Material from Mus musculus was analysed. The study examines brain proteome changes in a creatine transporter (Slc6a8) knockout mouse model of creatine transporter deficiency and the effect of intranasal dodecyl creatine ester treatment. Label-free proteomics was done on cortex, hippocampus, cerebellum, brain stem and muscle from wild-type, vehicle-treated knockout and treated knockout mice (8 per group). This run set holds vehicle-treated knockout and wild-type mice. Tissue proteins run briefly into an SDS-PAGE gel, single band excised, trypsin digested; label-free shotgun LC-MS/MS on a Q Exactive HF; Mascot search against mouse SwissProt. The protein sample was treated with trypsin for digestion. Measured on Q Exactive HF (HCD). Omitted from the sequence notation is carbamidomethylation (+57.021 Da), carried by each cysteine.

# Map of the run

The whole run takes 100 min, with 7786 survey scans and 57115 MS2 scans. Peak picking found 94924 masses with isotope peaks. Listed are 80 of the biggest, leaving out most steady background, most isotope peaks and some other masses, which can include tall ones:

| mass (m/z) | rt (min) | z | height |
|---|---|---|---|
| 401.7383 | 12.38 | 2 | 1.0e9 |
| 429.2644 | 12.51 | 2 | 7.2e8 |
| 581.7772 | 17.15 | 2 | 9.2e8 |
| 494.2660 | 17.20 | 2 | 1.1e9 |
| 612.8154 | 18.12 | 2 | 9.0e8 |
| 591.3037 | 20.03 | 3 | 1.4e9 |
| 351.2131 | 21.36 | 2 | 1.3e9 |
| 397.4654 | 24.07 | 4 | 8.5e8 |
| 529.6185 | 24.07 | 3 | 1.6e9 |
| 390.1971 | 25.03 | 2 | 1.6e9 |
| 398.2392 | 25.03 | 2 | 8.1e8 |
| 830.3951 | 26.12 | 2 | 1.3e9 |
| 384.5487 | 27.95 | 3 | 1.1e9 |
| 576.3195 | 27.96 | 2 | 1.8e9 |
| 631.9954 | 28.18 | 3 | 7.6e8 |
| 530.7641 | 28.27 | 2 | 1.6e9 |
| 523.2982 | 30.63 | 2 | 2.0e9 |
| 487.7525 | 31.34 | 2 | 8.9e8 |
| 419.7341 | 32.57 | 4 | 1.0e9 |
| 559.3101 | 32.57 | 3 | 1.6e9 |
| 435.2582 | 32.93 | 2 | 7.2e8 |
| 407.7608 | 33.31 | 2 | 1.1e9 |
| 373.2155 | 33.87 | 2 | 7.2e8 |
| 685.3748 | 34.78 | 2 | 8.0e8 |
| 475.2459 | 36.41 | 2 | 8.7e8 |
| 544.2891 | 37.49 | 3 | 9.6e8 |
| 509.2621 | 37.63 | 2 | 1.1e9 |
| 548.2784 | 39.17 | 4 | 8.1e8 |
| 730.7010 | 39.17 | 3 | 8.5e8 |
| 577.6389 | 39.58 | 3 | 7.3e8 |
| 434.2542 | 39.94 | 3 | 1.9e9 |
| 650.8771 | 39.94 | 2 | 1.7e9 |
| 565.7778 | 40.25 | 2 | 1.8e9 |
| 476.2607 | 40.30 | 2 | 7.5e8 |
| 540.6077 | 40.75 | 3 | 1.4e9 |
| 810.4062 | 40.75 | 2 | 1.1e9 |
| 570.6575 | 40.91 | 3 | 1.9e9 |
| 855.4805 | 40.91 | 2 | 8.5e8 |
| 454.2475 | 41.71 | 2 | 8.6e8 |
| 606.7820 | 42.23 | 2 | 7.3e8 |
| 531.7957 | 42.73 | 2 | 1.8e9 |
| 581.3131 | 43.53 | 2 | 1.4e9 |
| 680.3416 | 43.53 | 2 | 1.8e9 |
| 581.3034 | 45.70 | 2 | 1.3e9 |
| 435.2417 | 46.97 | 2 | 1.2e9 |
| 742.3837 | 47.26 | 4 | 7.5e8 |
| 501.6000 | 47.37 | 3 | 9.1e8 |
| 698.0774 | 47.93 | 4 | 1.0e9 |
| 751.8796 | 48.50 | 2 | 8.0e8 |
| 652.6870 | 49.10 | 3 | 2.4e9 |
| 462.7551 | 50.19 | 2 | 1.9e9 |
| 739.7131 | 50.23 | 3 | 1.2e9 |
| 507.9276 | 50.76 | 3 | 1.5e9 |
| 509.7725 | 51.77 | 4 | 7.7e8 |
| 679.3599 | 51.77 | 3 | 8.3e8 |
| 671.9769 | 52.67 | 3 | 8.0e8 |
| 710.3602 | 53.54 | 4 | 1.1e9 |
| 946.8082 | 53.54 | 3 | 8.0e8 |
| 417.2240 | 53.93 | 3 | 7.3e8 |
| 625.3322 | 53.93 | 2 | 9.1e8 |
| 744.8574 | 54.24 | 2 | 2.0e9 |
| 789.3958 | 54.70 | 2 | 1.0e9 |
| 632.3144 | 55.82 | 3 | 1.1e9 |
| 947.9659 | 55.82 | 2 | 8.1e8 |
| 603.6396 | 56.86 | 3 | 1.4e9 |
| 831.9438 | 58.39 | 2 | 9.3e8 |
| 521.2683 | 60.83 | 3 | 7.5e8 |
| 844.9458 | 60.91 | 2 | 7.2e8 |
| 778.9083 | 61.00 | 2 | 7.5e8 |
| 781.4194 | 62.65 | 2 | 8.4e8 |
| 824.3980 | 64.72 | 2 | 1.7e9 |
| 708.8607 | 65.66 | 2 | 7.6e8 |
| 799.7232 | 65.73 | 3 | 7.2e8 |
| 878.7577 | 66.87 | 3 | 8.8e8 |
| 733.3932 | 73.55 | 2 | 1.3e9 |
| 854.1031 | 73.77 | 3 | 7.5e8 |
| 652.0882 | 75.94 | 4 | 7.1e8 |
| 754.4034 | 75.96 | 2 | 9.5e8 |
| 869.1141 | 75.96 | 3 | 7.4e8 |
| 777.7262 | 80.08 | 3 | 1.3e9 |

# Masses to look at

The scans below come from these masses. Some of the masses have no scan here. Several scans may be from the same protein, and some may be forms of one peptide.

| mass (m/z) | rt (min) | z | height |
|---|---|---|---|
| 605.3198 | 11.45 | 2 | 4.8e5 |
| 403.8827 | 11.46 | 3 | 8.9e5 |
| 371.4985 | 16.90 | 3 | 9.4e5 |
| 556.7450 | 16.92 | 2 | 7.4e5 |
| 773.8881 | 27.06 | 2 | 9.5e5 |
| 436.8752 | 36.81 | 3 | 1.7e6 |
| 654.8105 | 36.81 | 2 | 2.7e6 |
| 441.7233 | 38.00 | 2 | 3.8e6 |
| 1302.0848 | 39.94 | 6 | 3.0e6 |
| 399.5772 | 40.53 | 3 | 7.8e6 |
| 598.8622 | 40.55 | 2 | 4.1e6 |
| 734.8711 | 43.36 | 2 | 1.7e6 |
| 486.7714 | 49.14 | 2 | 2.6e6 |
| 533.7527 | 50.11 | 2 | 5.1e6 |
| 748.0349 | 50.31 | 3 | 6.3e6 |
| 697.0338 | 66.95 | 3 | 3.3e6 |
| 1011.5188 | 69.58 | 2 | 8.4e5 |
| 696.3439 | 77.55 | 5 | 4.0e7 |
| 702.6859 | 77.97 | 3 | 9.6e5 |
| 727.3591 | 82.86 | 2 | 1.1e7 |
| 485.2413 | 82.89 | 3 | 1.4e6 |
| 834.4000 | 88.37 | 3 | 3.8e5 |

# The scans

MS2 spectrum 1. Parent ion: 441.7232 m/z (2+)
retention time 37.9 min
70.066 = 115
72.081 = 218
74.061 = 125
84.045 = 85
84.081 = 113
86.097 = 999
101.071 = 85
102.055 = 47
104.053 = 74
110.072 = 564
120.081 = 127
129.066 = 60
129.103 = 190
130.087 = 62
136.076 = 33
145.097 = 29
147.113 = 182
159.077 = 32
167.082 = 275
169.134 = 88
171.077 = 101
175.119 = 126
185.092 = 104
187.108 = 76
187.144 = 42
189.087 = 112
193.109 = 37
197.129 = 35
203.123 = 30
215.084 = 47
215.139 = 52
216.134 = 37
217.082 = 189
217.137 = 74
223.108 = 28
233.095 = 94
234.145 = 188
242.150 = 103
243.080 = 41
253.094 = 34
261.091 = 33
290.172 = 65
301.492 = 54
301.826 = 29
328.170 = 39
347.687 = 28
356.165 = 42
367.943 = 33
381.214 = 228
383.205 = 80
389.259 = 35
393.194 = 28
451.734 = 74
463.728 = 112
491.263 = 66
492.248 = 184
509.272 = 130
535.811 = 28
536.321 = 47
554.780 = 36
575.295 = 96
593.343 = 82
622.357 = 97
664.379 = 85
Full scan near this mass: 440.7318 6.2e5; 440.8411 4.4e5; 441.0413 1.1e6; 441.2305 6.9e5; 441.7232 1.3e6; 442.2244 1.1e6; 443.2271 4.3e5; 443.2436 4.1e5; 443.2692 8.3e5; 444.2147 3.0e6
Best hit: EMIQFSK (prob. 0.99)
From: Histone-lysine N-methyltransferase Smyd1 (Smyd1, P97443)
Marked peaks: 84.045 -> imm E-H2O, 84.081 -> imm K-NH3, 86.097 -> imm L/I, 101.071 -> imm Q, 102.055 -> a1, 104.053 -> imm M, 120.081 -> imm F, 129.103 -> y1-H2O, 130.087 -> y1-NH3, 147.113 -> y1, 216.134 -> y2-H2O, 233.095 -> a2, 234.145 -> y2, 243.080 -> b2-H2O, 261.091 -> b2, 356.165 -> b3-H2O, 381.214 -> y3, 491.263 -> y4-H2O, 492.248 -> y4-NH3, 509.272 -> y4, 622.357 -> y5

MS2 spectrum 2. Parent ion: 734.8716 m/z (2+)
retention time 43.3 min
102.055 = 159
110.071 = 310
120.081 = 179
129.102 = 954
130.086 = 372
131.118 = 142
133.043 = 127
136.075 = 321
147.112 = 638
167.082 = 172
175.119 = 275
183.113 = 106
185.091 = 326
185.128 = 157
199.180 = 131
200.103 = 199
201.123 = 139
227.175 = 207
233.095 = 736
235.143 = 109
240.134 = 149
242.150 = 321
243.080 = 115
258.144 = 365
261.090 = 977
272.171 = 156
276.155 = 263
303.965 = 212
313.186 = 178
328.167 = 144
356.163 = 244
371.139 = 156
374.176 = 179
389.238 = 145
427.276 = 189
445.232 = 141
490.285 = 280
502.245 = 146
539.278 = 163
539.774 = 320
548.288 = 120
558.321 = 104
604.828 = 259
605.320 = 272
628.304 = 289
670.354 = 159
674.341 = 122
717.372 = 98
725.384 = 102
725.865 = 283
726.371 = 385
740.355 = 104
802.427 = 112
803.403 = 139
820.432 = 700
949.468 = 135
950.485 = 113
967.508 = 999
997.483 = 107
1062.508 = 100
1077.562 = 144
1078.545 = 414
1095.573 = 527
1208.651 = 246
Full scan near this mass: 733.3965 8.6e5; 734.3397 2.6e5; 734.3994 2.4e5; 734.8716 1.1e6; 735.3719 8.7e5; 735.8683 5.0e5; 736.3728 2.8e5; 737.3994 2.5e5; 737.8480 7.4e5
Relative to scan 1, the neutral mass is about 586.30 Da heavier. Recurring here: that scan's b2 and y1. Moved by the same mass: that scan's y2 to 820.432 (y7 here), y3 to 967.508 (y8 here), y4 to 1095.573 (y9 here), y5 to 1208.651 (y10 here).
Best hit: EMIQFSKDTLEK (prob. 0.99)
From: Histone-lysine N-methyltransferase Smyd1 (Smyd1, P97443)
Marked peaks: 102.055 -> a1, 120.081 -> imm F, 129.102 -> y1-H2O, 130.086 -> y1-NH3, 147.112 -> y1, 233.095 -> a2, 242.150 -> IQ internal, 243.080 -> b2-H2O, 258.144 -> y2-H2O, 261.090 -> b2, 276.155 -> y2, 356.163 -> b3-H2O, 374.176 -> b3, 389.238 -> y3, 490.285 -> y4, 539.278 -> y9-H2O^2, 539.774 -> y9-NH3^2, 548.288 -> y9^2, 604.828 -> y10^2, 605.320 -> y5, 670.354 -> y11^2, 725.865 -> prec-H2O^2, 726.371 -> prec-H2O^2+i, 802.427 -> y7-H2O, 820.432 -> y7, 950.485 -> y8-NH3, 967.508 -> y8, 1077.562 -> y9-H2O, 1078.545 -> y9-NH3, 1095.573 -> y9, 1208.651 -> y10

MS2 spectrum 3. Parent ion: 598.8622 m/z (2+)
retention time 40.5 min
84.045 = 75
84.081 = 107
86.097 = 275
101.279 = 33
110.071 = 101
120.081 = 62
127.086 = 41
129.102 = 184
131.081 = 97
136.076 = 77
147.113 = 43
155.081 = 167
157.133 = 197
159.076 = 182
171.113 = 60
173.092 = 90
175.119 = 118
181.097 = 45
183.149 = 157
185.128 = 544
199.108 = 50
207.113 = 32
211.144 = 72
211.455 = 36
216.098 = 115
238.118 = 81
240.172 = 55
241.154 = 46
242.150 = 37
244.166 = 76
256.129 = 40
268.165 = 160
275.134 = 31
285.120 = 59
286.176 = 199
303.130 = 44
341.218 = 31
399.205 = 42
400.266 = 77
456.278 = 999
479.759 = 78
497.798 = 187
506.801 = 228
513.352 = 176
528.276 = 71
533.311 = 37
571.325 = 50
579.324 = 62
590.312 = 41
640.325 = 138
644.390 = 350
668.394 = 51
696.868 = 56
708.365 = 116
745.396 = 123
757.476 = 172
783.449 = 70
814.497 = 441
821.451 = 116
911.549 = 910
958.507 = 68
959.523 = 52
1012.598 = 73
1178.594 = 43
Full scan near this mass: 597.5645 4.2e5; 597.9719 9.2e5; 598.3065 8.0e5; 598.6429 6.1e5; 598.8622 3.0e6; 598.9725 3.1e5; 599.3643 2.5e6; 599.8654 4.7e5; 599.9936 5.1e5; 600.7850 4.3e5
Best hit: LATPGLMIRPK (prob. 0.99)
From: Sodium/potassium-transporting ATPase subunit beta-2 (Atp1b2, P14231)
Marked peaks: 84.081 -> imm K-NH3, 86.097 -> imm L/I, 127.086 -> PG-CO internal, 129.102 -> y1-H2O, 147.113 -> y1, 155.081 -> PG internal, 157.133 -> a2, 171.113 -> GL internal, 173.092 -> AT internal, 181.097 -> TP-H2O internal, 185.128 -> b2, 199.108 -> TP internal, 238.118 -> TPG-H2O internal, 244.166 -> y2, 256.129 -> TPG internal, 268.165 -> b3-H2O, 286.176 -> b3, 399.205 -> PGLM internal, 400.266 -> y3, 456.278 -> y8^2, 497.798 -> y9-H2O^2, 506.801 -> y9^2, 513.352 -> y4, 533.311 -> y10-H2O^2, 644.390 -> y5, 668.394 -> PGLMIR internal, 757.476 -> y6, 814.497 -> y7, 911.549 -> y8, 1012.598 -> y9
Looks chimeric with: TGGSPITGYHIEFKER (3+), giving 159.076 -> b2, 175.119 -> y1, 216.098 -> b3, 303.130 -> b4, 579.324 -> y4, 708.365 -> y5, 821.451 -> y6, 958.507 -> y7, 1178.594 -> y9

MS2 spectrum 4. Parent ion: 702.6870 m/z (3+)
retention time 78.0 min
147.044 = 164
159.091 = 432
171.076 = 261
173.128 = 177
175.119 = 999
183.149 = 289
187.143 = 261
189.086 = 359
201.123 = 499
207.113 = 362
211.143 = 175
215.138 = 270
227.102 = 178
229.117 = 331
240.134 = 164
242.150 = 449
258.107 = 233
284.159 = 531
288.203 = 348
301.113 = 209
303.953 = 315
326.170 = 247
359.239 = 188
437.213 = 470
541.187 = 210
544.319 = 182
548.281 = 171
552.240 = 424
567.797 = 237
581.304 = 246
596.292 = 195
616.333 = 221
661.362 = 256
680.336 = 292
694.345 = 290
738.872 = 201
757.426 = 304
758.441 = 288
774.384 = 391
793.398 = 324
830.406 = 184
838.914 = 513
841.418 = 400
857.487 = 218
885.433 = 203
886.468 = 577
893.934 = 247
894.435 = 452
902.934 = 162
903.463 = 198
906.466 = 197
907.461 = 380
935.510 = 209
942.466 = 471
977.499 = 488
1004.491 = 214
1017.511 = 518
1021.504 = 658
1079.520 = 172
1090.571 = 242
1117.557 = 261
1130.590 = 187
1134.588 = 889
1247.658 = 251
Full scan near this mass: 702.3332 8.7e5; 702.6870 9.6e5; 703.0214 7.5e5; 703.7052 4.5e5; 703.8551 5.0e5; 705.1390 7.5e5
Best hit: STLQEANDILNNLKDFDR (prob. 0.99)
From: Laminin subunit gamma-1 (Lamc1, P02468)
Marked peaks: 171.076 -> b2-H2O, 175.119 -> y1, 187.143 -> TL-CO internal, 189.086 -> b2, 201.123 -> DI-CO internal, 215.138 -> TL internal, 229.117 -> DI internal, 242.150 -> LQ internal, 258.107 -> QE internal, 284.159 -> b3-H2O, 301.113 -> AND internal, 437.213 -> y3, 552.240 -> y4, 567.797 -> y9^2, 680.336 -> y5, 738.872 -> y12^2, 830.406 -> y14-NH3^2, 838.914 -> y14^2, 893.934 -> y15-H2O^2, 894.435 -> y15-NH3^2, 902.934 -> y15^2, 907.461 -> y7, 1021.504 -> y8, 1117.557 -> y9-NH3, 1134.588 -> y9

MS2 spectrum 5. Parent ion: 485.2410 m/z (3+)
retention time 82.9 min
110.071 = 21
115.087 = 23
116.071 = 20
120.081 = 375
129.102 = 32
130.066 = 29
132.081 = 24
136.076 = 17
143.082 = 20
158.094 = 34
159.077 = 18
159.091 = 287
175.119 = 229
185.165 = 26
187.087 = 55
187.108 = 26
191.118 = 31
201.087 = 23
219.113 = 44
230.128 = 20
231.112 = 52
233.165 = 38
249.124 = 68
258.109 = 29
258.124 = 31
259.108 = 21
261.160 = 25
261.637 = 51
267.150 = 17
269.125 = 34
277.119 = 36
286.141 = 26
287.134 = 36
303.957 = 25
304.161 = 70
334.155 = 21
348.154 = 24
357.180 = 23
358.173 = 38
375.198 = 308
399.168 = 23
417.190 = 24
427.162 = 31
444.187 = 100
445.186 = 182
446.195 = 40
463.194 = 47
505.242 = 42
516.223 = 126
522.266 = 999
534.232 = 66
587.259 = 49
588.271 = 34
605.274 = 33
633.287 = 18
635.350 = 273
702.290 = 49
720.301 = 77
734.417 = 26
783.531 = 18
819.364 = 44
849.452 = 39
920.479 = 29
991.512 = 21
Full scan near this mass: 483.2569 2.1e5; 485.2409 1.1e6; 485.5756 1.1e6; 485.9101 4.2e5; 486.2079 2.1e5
Best hit: EFWAADVIFAER (prob. 0.99)
From: Histone-lysine N-methyltransferase Smyd1 (Smyd1, P97443)
Marked peaks: 115.087 -> AA-CO internal, 120.081 -> imm F, 143.082 -> AA internal, 158.094 -> y1-NH3, 159.091 -> imm W, 175.119 -> y1, 191.118 -> FA-CO internal, 201.087 -> AE internal, 219.113 -> FA internal, 230.128 -> WA-CO internal, 233.165 -> IF-CO internal, 249.124 -> a2, 258.109 -> AAD internal, 258.124 -> WA internal, 259.108 -> b2-H2O, 261.160 -> IF internal, 261.637 -> y4^2, 277.119 -> b2, 286.141 -> ADV internal, 287.134 -> y2-NH3, 304.161 -> y2, 334.155 -> FW internal, 348.154 -> FAE internal, 358.173 -> y3-NH3, 375.198 -> y3, 444.187 -> WAAD internal, 445.186 -> b3-H2O, 463.194 -> b3, 505.242 -> y4-NH3, 516.223 -> b4-H2O, 522.266 -> y4, 534.232 -> b4, 587.259 -> b5-H2O, 605.274 -> b5, 635.350 -> y5, 702.290 -> b6-H2O, 720.301 -> b6, 734.417 -> y6, 819.364 -> b7, 849.452 -> y7, 920.479 -> y8, 991.512 -> y9

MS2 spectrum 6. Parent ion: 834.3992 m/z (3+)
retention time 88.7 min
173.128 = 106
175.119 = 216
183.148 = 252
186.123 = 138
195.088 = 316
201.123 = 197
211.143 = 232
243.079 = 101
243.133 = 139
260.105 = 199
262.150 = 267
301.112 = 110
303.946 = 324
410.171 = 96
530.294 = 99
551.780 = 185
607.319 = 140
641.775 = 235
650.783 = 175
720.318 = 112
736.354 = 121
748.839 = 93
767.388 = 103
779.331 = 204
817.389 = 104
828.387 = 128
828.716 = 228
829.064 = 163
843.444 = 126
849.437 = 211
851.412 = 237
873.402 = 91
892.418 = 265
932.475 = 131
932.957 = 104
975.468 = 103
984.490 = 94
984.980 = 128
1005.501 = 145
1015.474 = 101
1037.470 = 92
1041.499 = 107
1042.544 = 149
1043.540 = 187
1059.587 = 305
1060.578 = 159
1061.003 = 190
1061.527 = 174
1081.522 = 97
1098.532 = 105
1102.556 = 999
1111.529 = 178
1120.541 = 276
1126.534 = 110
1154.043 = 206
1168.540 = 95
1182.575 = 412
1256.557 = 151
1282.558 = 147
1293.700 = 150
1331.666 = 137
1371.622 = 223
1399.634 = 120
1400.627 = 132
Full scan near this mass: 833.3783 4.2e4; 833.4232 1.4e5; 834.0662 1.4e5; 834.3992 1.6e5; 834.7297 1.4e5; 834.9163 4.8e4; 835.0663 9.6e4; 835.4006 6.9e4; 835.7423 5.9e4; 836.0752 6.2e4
Best hit: HGWEELVYYTVPLIQEMESR with a sodium ion in place of a proton (+21.982 Da); the site is not settled (prob. 0.90)
From: Protein NipSnap homolog 2 (Nipsnap2, O55126)
Marked peaks: 173.128 -> TV-CO internal, 175.119 -> y1, 183.148 -> PL-CO internal, 195.088 -> b2, 201.123 -> TV internal, 211.143 -> PL internal, 243.133 -> EL internal, 262.150 -> y2, 551.780 -> y9^2, 641.775 -> b10-H2O^2, 650.783 -> b10^2, 748.839 -> b12^2, 779.331 -> y6, 828.387 -> prec-H2O^3, 828.716 -> prec-NH3^3, 873.402 -> b7, 892.418 -> y7, 1005.501 -> y8, 1061.003 -> y17^2, 1102.556 -> y9, 1111.529 -> b18-H2O^2, 1120.541 -> b18^2, 1154.043 -> y18^2, 1182.575 -> y19^2, 1282.558 -> b10-H2O, 1399.634 -> b11, 1400.627 -> b11+i

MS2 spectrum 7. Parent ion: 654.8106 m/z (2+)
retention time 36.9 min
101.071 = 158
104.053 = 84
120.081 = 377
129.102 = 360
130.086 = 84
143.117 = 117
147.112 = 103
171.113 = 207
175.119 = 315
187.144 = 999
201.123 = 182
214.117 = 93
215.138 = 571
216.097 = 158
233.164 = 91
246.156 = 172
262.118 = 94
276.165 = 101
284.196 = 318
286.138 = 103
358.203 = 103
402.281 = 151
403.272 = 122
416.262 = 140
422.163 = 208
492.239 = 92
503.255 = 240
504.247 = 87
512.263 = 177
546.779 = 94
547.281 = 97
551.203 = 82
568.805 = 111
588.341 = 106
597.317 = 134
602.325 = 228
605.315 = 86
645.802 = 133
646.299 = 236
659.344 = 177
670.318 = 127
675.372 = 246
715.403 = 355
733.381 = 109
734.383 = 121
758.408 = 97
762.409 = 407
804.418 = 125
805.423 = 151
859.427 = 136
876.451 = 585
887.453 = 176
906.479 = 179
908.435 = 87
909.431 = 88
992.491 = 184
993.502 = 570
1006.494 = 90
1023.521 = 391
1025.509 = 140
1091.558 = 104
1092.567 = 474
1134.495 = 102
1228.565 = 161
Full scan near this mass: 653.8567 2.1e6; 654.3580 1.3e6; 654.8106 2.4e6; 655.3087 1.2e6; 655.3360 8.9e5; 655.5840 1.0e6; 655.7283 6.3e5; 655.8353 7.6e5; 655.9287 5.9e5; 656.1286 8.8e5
Best hit: VNADEVGGEALGR, carrying a sodium ion in place of a proton (+21.982 Da) at an undetermined site (prob. 0.90)
From: Beta-globin (Hbb-bs, A8DUK4)
Marked peaks: 175.119 -> y1, 214.117 -> b2, 416.262 -> y4, 422.163 -> b4, 551.203 -> b5, 602.325 -> y6, 645.802 -> prec-H2O^2, 646.299 -> prec-NH3^2, 659.344 -> y7, 758.408 -> y8, 887.453 -> y9, 1134.495 -> b12

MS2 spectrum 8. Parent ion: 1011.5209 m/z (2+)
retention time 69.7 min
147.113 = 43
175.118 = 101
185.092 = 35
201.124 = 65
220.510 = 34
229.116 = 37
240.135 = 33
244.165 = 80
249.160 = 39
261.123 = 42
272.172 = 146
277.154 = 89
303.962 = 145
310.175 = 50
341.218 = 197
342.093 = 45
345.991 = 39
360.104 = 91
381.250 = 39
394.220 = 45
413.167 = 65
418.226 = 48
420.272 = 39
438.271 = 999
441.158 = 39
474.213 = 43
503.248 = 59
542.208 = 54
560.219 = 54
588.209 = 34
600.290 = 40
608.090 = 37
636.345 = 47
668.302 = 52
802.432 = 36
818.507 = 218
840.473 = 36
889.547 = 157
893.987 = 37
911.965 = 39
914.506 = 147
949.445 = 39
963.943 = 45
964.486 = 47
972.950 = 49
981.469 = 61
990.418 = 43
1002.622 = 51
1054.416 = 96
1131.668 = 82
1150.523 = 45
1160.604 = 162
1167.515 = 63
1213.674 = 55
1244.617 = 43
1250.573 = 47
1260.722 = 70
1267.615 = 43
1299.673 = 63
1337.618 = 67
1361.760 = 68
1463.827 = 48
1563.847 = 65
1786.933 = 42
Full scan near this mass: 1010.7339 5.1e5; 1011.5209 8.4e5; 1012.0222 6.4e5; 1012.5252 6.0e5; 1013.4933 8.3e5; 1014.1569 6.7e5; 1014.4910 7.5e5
Best hit: EDDVTTTEELAPALVPPPK (prob. 0.99)
From: Adiponectin (Adipoq, Q60994)
Marked peaks: 147.113 -> y1, 201.124 -> VT internal, 240.135 -> APA internal, 244.165 -> y2, 341.218 -> y3, 342.093 -> b3-H2O, 360.104 -> b3, 381.250 -> PALV internal, 438.271 -> y4, 441.158 -> b4-H2O, 542.208 -> b5-H2O, 560.219 -> b5, 818.507 -> y8, 889.547 -> y9, 1002.622 -> y10, 1131.668 -> y11, 1260.722 -> y12, 1361.760 -> y13, 1563.847 -> y15

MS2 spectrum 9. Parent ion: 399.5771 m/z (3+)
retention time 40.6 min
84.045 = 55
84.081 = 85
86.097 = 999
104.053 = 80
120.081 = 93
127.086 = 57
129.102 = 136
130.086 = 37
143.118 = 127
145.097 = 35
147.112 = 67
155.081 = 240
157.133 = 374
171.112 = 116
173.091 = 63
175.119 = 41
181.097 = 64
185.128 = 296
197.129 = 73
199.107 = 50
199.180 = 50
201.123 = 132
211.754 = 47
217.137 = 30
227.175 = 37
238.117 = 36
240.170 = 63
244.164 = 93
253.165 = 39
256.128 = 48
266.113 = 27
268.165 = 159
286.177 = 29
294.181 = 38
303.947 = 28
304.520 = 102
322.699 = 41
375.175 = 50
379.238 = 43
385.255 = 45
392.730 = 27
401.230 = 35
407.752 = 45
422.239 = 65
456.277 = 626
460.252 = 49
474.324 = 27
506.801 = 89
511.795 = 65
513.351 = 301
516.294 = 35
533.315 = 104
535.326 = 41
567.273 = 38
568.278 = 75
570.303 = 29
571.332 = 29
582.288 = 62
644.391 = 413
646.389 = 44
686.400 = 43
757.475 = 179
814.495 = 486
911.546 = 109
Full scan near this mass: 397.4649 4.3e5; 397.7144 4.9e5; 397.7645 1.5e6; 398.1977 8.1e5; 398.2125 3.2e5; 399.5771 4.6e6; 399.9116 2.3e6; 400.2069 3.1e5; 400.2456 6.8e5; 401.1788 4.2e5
The same neutral mass as scan 3, at another charge and at about the same time. Shared peaks include scan 3's y2, y4, y5, y6, y7, y8, y8^2 and y9^2.
Best hit: LATPGLMIRPK (prob. 0.99)
From: Sodium/potassium-transporting ATPase subunit beta-2 (Atp1b2, P14231)
Marked peaks: 84.081 -> imm K-NH3, 86.097 -> imm L/I, 104.053 -> imm M, 127.086 -> PG-CO internal, 129.102 -> y1-H2O, 130.086 -> y1-NH3, 143.118 -> GL-CO internal, 145.097 -> AT-CO internal, 147.112 -> y1, 155.081 -> PG internal, 157.133 -> a2, 171.112 -> GL internal, 173.091 -> AT internal, 181.097 -> TP-H2O internal, 185.128 -> b2, 199.107 -> TP internal, 238.117 -> TPG-H2O internal, 244.164 -> y2, 256.128 -> TPG internal, 268.165 -> b3-H2O, 286.177 -> b3, 304.520 -> y8^3, 322.699 -> y5^2, 379.238 -> y6^2, 401.230 -> MIR internal, 407.752 -> y7^2, 422.239 -> b5-H2O, 456.277 -> y8^2, 506.801 -> y9^2, 513.351 -> y4, 533.315 -> y10-H2O^2, 535.326 -> b6-H2O, 644.391 -> y5, 757.475 -> y6, 814.495 -> y7, 911.546 -> y8

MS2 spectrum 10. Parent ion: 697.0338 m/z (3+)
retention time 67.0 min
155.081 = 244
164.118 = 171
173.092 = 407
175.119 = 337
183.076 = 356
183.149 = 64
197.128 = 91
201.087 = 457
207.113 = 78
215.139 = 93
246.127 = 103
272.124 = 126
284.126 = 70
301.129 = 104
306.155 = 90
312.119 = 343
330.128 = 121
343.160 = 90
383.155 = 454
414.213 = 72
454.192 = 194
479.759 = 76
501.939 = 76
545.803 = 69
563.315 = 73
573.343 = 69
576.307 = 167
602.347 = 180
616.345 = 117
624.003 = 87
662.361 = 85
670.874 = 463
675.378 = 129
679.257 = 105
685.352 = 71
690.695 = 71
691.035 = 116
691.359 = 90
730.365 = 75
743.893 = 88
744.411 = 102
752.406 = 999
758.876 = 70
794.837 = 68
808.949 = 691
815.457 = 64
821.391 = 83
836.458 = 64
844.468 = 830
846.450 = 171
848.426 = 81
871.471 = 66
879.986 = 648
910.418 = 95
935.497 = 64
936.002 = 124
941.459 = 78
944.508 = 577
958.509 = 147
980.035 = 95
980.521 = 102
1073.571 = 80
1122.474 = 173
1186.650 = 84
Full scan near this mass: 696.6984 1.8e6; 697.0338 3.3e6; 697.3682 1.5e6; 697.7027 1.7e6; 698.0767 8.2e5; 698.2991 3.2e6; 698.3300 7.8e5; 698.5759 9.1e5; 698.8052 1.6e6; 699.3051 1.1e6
Best hit: unknown

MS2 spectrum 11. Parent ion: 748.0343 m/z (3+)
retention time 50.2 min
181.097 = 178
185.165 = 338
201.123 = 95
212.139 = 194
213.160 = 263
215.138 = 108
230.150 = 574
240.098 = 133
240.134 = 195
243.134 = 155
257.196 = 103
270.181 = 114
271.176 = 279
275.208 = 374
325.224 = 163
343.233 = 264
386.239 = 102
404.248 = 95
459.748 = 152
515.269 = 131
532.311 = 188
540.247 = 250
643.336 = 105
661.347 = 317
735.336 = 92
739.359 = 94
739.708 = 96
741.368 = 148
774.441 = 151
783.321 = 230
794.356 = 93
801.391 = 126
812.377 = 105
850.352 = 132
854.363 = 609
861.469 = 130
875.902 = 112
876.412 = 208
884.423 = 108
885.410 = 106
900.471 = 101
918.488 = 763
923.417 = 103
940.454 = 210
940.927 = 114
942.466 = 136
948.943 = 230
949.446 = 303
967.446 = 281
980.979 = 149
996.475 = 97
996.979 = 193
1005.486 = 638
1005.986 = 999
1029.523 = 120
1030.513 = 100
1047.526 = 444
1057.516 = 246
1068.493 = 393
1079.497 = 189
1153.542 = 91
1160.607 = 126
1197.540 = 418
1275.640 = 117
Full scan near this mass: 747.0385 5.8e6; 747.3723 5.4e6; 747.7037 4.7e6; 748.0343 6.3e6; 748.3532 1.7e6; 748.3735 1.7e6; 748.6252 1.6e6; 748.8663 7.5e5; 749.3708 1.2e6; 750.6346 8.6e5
Best hit: none found

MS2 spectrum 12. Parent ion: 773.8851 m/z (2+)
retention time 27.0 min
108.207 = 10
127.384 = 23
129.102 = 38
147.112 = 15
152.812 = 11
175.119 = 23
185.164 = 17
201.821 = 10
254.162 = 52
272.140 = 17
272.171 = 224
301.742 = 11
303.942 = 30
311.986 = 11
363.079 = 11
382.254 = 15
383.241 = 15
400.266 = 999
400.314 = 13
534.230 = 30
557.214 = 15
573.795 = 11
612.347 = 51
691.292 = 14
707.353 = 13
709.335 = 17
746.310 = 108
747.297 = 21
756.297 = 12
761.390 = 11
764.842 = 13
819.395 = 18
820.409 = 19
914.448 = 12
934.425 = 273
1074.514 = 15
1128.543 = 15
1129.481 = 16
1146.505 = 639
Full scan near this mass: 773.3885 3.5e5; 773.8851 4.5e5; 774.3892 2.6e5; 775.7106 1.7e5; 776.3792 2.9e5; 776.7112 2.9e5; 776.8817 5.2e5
Best hit: none found

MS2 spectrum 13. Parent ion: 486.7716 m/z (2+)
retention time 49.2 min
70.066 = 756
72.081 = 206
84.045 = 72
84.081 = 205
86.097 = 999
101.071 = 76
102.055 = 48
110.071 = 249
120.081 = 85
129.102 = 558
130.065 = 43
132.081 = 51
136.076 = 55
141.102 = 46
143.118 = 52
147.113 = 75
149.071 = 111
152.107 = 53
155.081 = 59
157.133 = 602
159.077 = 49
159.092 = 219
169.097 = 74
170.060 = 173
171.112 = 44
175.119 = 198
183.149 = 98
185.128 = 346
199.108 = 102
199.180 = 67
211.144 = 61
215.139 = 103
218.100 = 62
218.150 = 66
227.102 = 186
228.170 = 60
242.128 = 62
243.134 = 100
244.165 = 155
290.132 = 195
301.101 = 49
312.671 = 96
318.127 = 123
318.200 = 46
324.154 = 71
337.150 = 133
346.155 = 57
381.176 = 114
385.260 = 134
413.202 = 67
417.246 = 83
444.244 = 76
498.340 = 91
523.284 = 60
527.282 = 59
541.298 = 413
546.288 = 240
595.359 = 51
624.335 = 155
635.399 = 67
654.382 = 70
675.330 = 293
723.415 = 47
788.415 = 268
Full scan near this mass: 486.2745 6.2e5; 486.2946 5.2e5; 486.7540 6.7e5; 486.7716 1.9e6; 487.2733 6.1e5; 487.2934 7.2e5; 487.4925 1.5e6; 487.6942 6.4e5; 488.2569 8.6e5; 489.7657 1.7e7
Best hit: ALLEEIER (prob. 0.99)
From: Plectin (Plec, Q9QXS1) (or a close relative)
Marked peaks: 84.045 -> imm E-H2O, 86.097 -> imm L/I, 102.055 -> imm E, 157.133 -> a2, 175.119 -> y1, 185.128 -> b2, 417.246 -> y3, 546.288 -> y4, 675.330 -> y5, 788.415 -> y6

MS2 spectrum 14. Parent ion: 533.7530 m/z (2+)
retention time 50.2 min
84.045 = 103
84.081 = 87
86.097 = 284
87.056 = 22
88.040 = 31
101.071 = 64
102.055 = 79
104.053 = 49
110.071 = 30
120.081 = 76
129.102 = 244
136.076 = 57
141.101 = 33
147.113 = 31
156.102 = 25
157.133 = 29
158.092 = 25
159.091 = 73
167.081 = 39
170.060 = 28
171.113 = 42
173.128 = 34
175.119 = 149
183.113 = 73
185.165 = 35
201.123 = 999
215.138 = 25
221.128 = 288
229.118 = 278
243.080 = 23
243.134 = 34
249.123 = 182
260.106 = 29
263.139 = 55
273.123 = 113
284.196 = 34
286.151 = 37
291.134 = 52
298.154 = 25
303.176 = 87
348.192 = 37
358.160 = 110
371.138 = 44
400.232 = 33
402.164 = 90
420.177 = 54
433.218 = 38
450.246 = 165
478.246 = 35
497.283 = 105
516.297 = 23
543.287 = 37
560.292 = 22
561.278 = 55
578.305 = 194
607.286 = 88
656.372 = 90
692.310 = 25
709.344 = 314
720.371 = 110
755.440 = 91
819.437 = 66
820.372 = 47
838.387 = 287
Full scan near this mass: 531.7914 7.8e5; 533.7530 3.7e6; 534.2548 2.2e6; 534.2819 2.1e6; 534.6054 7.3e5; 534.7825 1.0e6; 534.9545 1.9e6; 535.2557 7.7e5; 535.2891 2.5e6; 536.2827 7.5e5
Best hit: DLEMQFQR (prob. 0.99)
From: Carnitine O-palmitoyltransferase 1, muscle isoform (Cpt1b, Q924X2)
Marked peaks: 84.045 -> imm E-H2O, 86.097 -> imm L/I, 88.040 -> a1, 101.071 -> imm Q, 102.055 -> imm E, 104.053 -> imm M, 120.081 -> imm F, 158.092 -> y1-NH3, 175.119 -> y1, 201.123 -> a2, 215.138 -> LE-CO internal, 229.118 -> b2, 243.134 -> LE internal, 260.106 -> MQ internal, 286.151 -> y2-NH3, 303.176 -> y2, 358.160 -> b3, 433.218 -> y3-NH3, 450.246 -> y3, 560.292 -> y4-H2O, 561.278 -> y4-NH3, 578.305 -> y4, 709.344 -> y5, 820.372 -> y6-H2O, 838.387 -> y6

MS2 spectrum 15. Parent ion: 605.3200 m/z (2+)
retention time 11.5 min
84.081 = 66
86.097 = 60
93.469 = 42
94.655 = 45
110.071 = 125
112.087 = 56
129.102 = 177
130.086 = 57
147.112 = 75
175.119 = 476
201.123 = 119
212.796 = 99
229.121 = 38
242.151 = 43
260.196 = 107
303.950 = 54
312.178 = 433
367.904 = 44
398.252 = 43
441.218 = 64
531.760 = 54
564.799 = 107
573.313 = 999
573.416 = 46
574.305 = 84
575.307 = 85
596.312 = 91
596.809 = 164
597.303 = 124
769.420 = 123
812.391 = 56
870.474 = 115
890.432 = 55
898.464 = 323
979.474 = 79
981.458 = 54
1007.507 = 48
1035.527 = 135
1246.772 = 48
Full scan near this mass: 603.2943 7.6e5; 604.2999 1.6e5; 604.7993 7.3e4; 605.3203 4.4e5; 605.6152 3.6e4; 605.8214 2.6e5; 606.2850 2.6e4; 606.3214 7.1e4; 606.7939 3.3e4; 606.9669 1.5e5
Best hit: LQRLEEEHR (prob. 0.99)
From: Plectin (Plec, Q9QXS1)
Marked peaks: 86.097 -> imm L/I, 110.071 -> imm H, 112.087 -> imm R-NH3, 175.119 -> y1, 242.151 -> b2, 312.178 -> y2, 398.252 -> b3, 441.218 -> y3, 596.312 -> prec-H2O^2, 596.809 -> prec-NH3^2, 769.420 -> b6, 812.391 -> y6, 870.474 -> a7, 898.464 -> b7, 1035.527 -> b8

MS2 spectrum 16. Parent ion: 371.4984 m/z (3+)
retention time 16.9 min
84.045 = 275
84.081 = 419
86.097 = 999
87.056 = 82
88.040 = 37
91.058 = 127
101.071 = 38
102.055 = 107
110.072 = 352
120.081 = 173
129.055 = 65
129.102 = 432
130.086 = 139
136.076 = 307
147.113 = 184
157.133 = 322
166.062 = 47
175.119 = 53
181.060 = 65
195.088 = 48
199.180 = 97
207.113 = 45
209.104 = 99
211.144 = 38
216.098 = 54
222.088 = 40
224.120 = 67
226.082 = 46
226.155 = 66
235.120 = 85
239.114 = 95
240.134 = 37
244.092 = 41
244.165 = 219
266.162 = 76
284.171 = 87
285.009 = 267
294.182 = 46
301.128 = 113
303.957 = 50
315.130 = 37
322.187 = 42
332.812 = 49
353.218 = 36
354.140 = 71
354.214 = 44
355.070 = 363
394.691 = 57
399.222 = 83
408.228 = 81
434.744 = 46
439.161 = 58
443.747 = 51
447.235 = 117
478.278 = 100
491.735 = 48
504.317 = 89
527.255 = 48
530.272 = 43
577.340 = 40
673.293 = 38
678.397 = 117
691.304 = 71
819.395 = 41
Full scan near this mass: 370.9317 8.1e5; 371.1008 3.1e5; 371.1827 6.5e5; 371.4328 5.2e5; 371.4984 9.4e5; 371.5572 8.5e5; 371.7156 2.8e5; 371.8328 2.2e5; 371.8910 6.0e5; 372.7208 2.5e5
Best hit: QNEFM(+15.99)YHK (prob. 0.90)
From: Histone-lysine N-methyltransferase Smyd1 (Smyd1, P97443)
Marked peaks: 84.045 -> imm E-H2O, 84.081 -> imm K-NH3, 87.056 -> imm N, 101.071 -> a1, 102.055 -> imm E, 110.072 -> imm H, 120.081 -> imm F, 129.102 -> y1-H2O, 130.086 -> y1-NH3, 136.076 -> imm Y, 147.113 -> y1, 224.120 -> y3^2, 226.082 -> b2-NH3, 266.162 -> y2-H2O, 284.171 -> y2, 354.140 -> b3-H2O, 447.235 -> y3, 530.272 -> y4-CH4SO

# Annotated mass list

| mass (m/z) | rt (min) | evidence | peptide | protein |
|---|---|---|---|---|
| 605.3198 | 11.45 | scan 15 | LQRLEEEHR | Plec |
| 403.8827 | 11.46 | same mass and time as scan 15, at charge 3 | LQRLEEEHR | Plec |
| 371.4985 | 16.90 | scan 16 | QNEFM(+15.99)YHK | Smyd1 |
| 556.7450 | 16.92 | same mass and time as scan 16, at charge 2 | QNEFM(+15.99)YHK | Smyd1 |
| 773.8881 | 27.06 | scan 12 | unknown | - |
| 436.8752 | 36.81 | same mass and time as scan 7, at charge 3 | VNADEVGGEALGR with a sodium ion in place of a proton (+21.982 Da); the site is not settled | Hbb-bs |
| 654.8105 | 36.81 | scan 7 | VNADEVGGEALGR + a sodium ion in place of a proton (+21.982 Da) (site open) | Hbb-bs |
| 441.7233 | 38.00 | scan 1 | EMIQFSK | Smyd1 |
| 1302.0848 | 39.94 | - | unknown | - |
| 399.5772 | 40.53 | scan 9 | LATPGLMIRPK | Atp1b2 |
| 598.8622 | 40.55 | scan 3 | LATPGLMIRPK | Atp1b2 |
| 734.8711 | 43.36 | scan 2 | EMIQFSKDTLEK | Smyd1 |
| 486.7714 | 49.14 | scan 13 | ALLEEIER | Plec (or a close relative) |
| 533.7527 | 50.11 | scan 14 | DLEMQFQR | Cpt1b |
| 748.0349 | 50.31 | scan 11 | unknown | - |
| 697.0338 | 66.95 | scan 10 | unknown | - |
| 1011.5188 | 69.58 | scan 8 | EDDVTTTEELAPALVPPPK | Adipoq |
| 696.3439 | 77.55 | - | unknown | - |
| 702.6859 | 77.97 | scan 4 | STLQEANDILNNLKDFDR | Lamc1 |
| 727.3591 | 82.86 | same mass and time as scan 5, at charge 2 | EFWAADVIFAER | Smyd1 |
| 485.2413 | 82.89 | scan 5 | EFWAADVIFAER | Smyd1 |
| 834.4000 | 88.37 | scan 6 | HGWEELVYYTVPLIQEMESR with a sodium ion in place of a proton (+21.982 Da) (unlocalised) | Nipsnap2 |

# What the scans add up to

- Scans 1, 2, 5 and 16: 4 peptides of Histone-lysine N-methyltransferase Smyd1 (Smyd1, P97443). These scans cover residues 26-37, 304-315 and 453-460 of its 490 residues.
- Scans 13 and 15: 2 peptides of Plectin (Plec, Q9QXS1). These scans cover residues 1398-1405 and 2743-2751 of its 4691 residues. 1 of the peptides could also come from a close relative.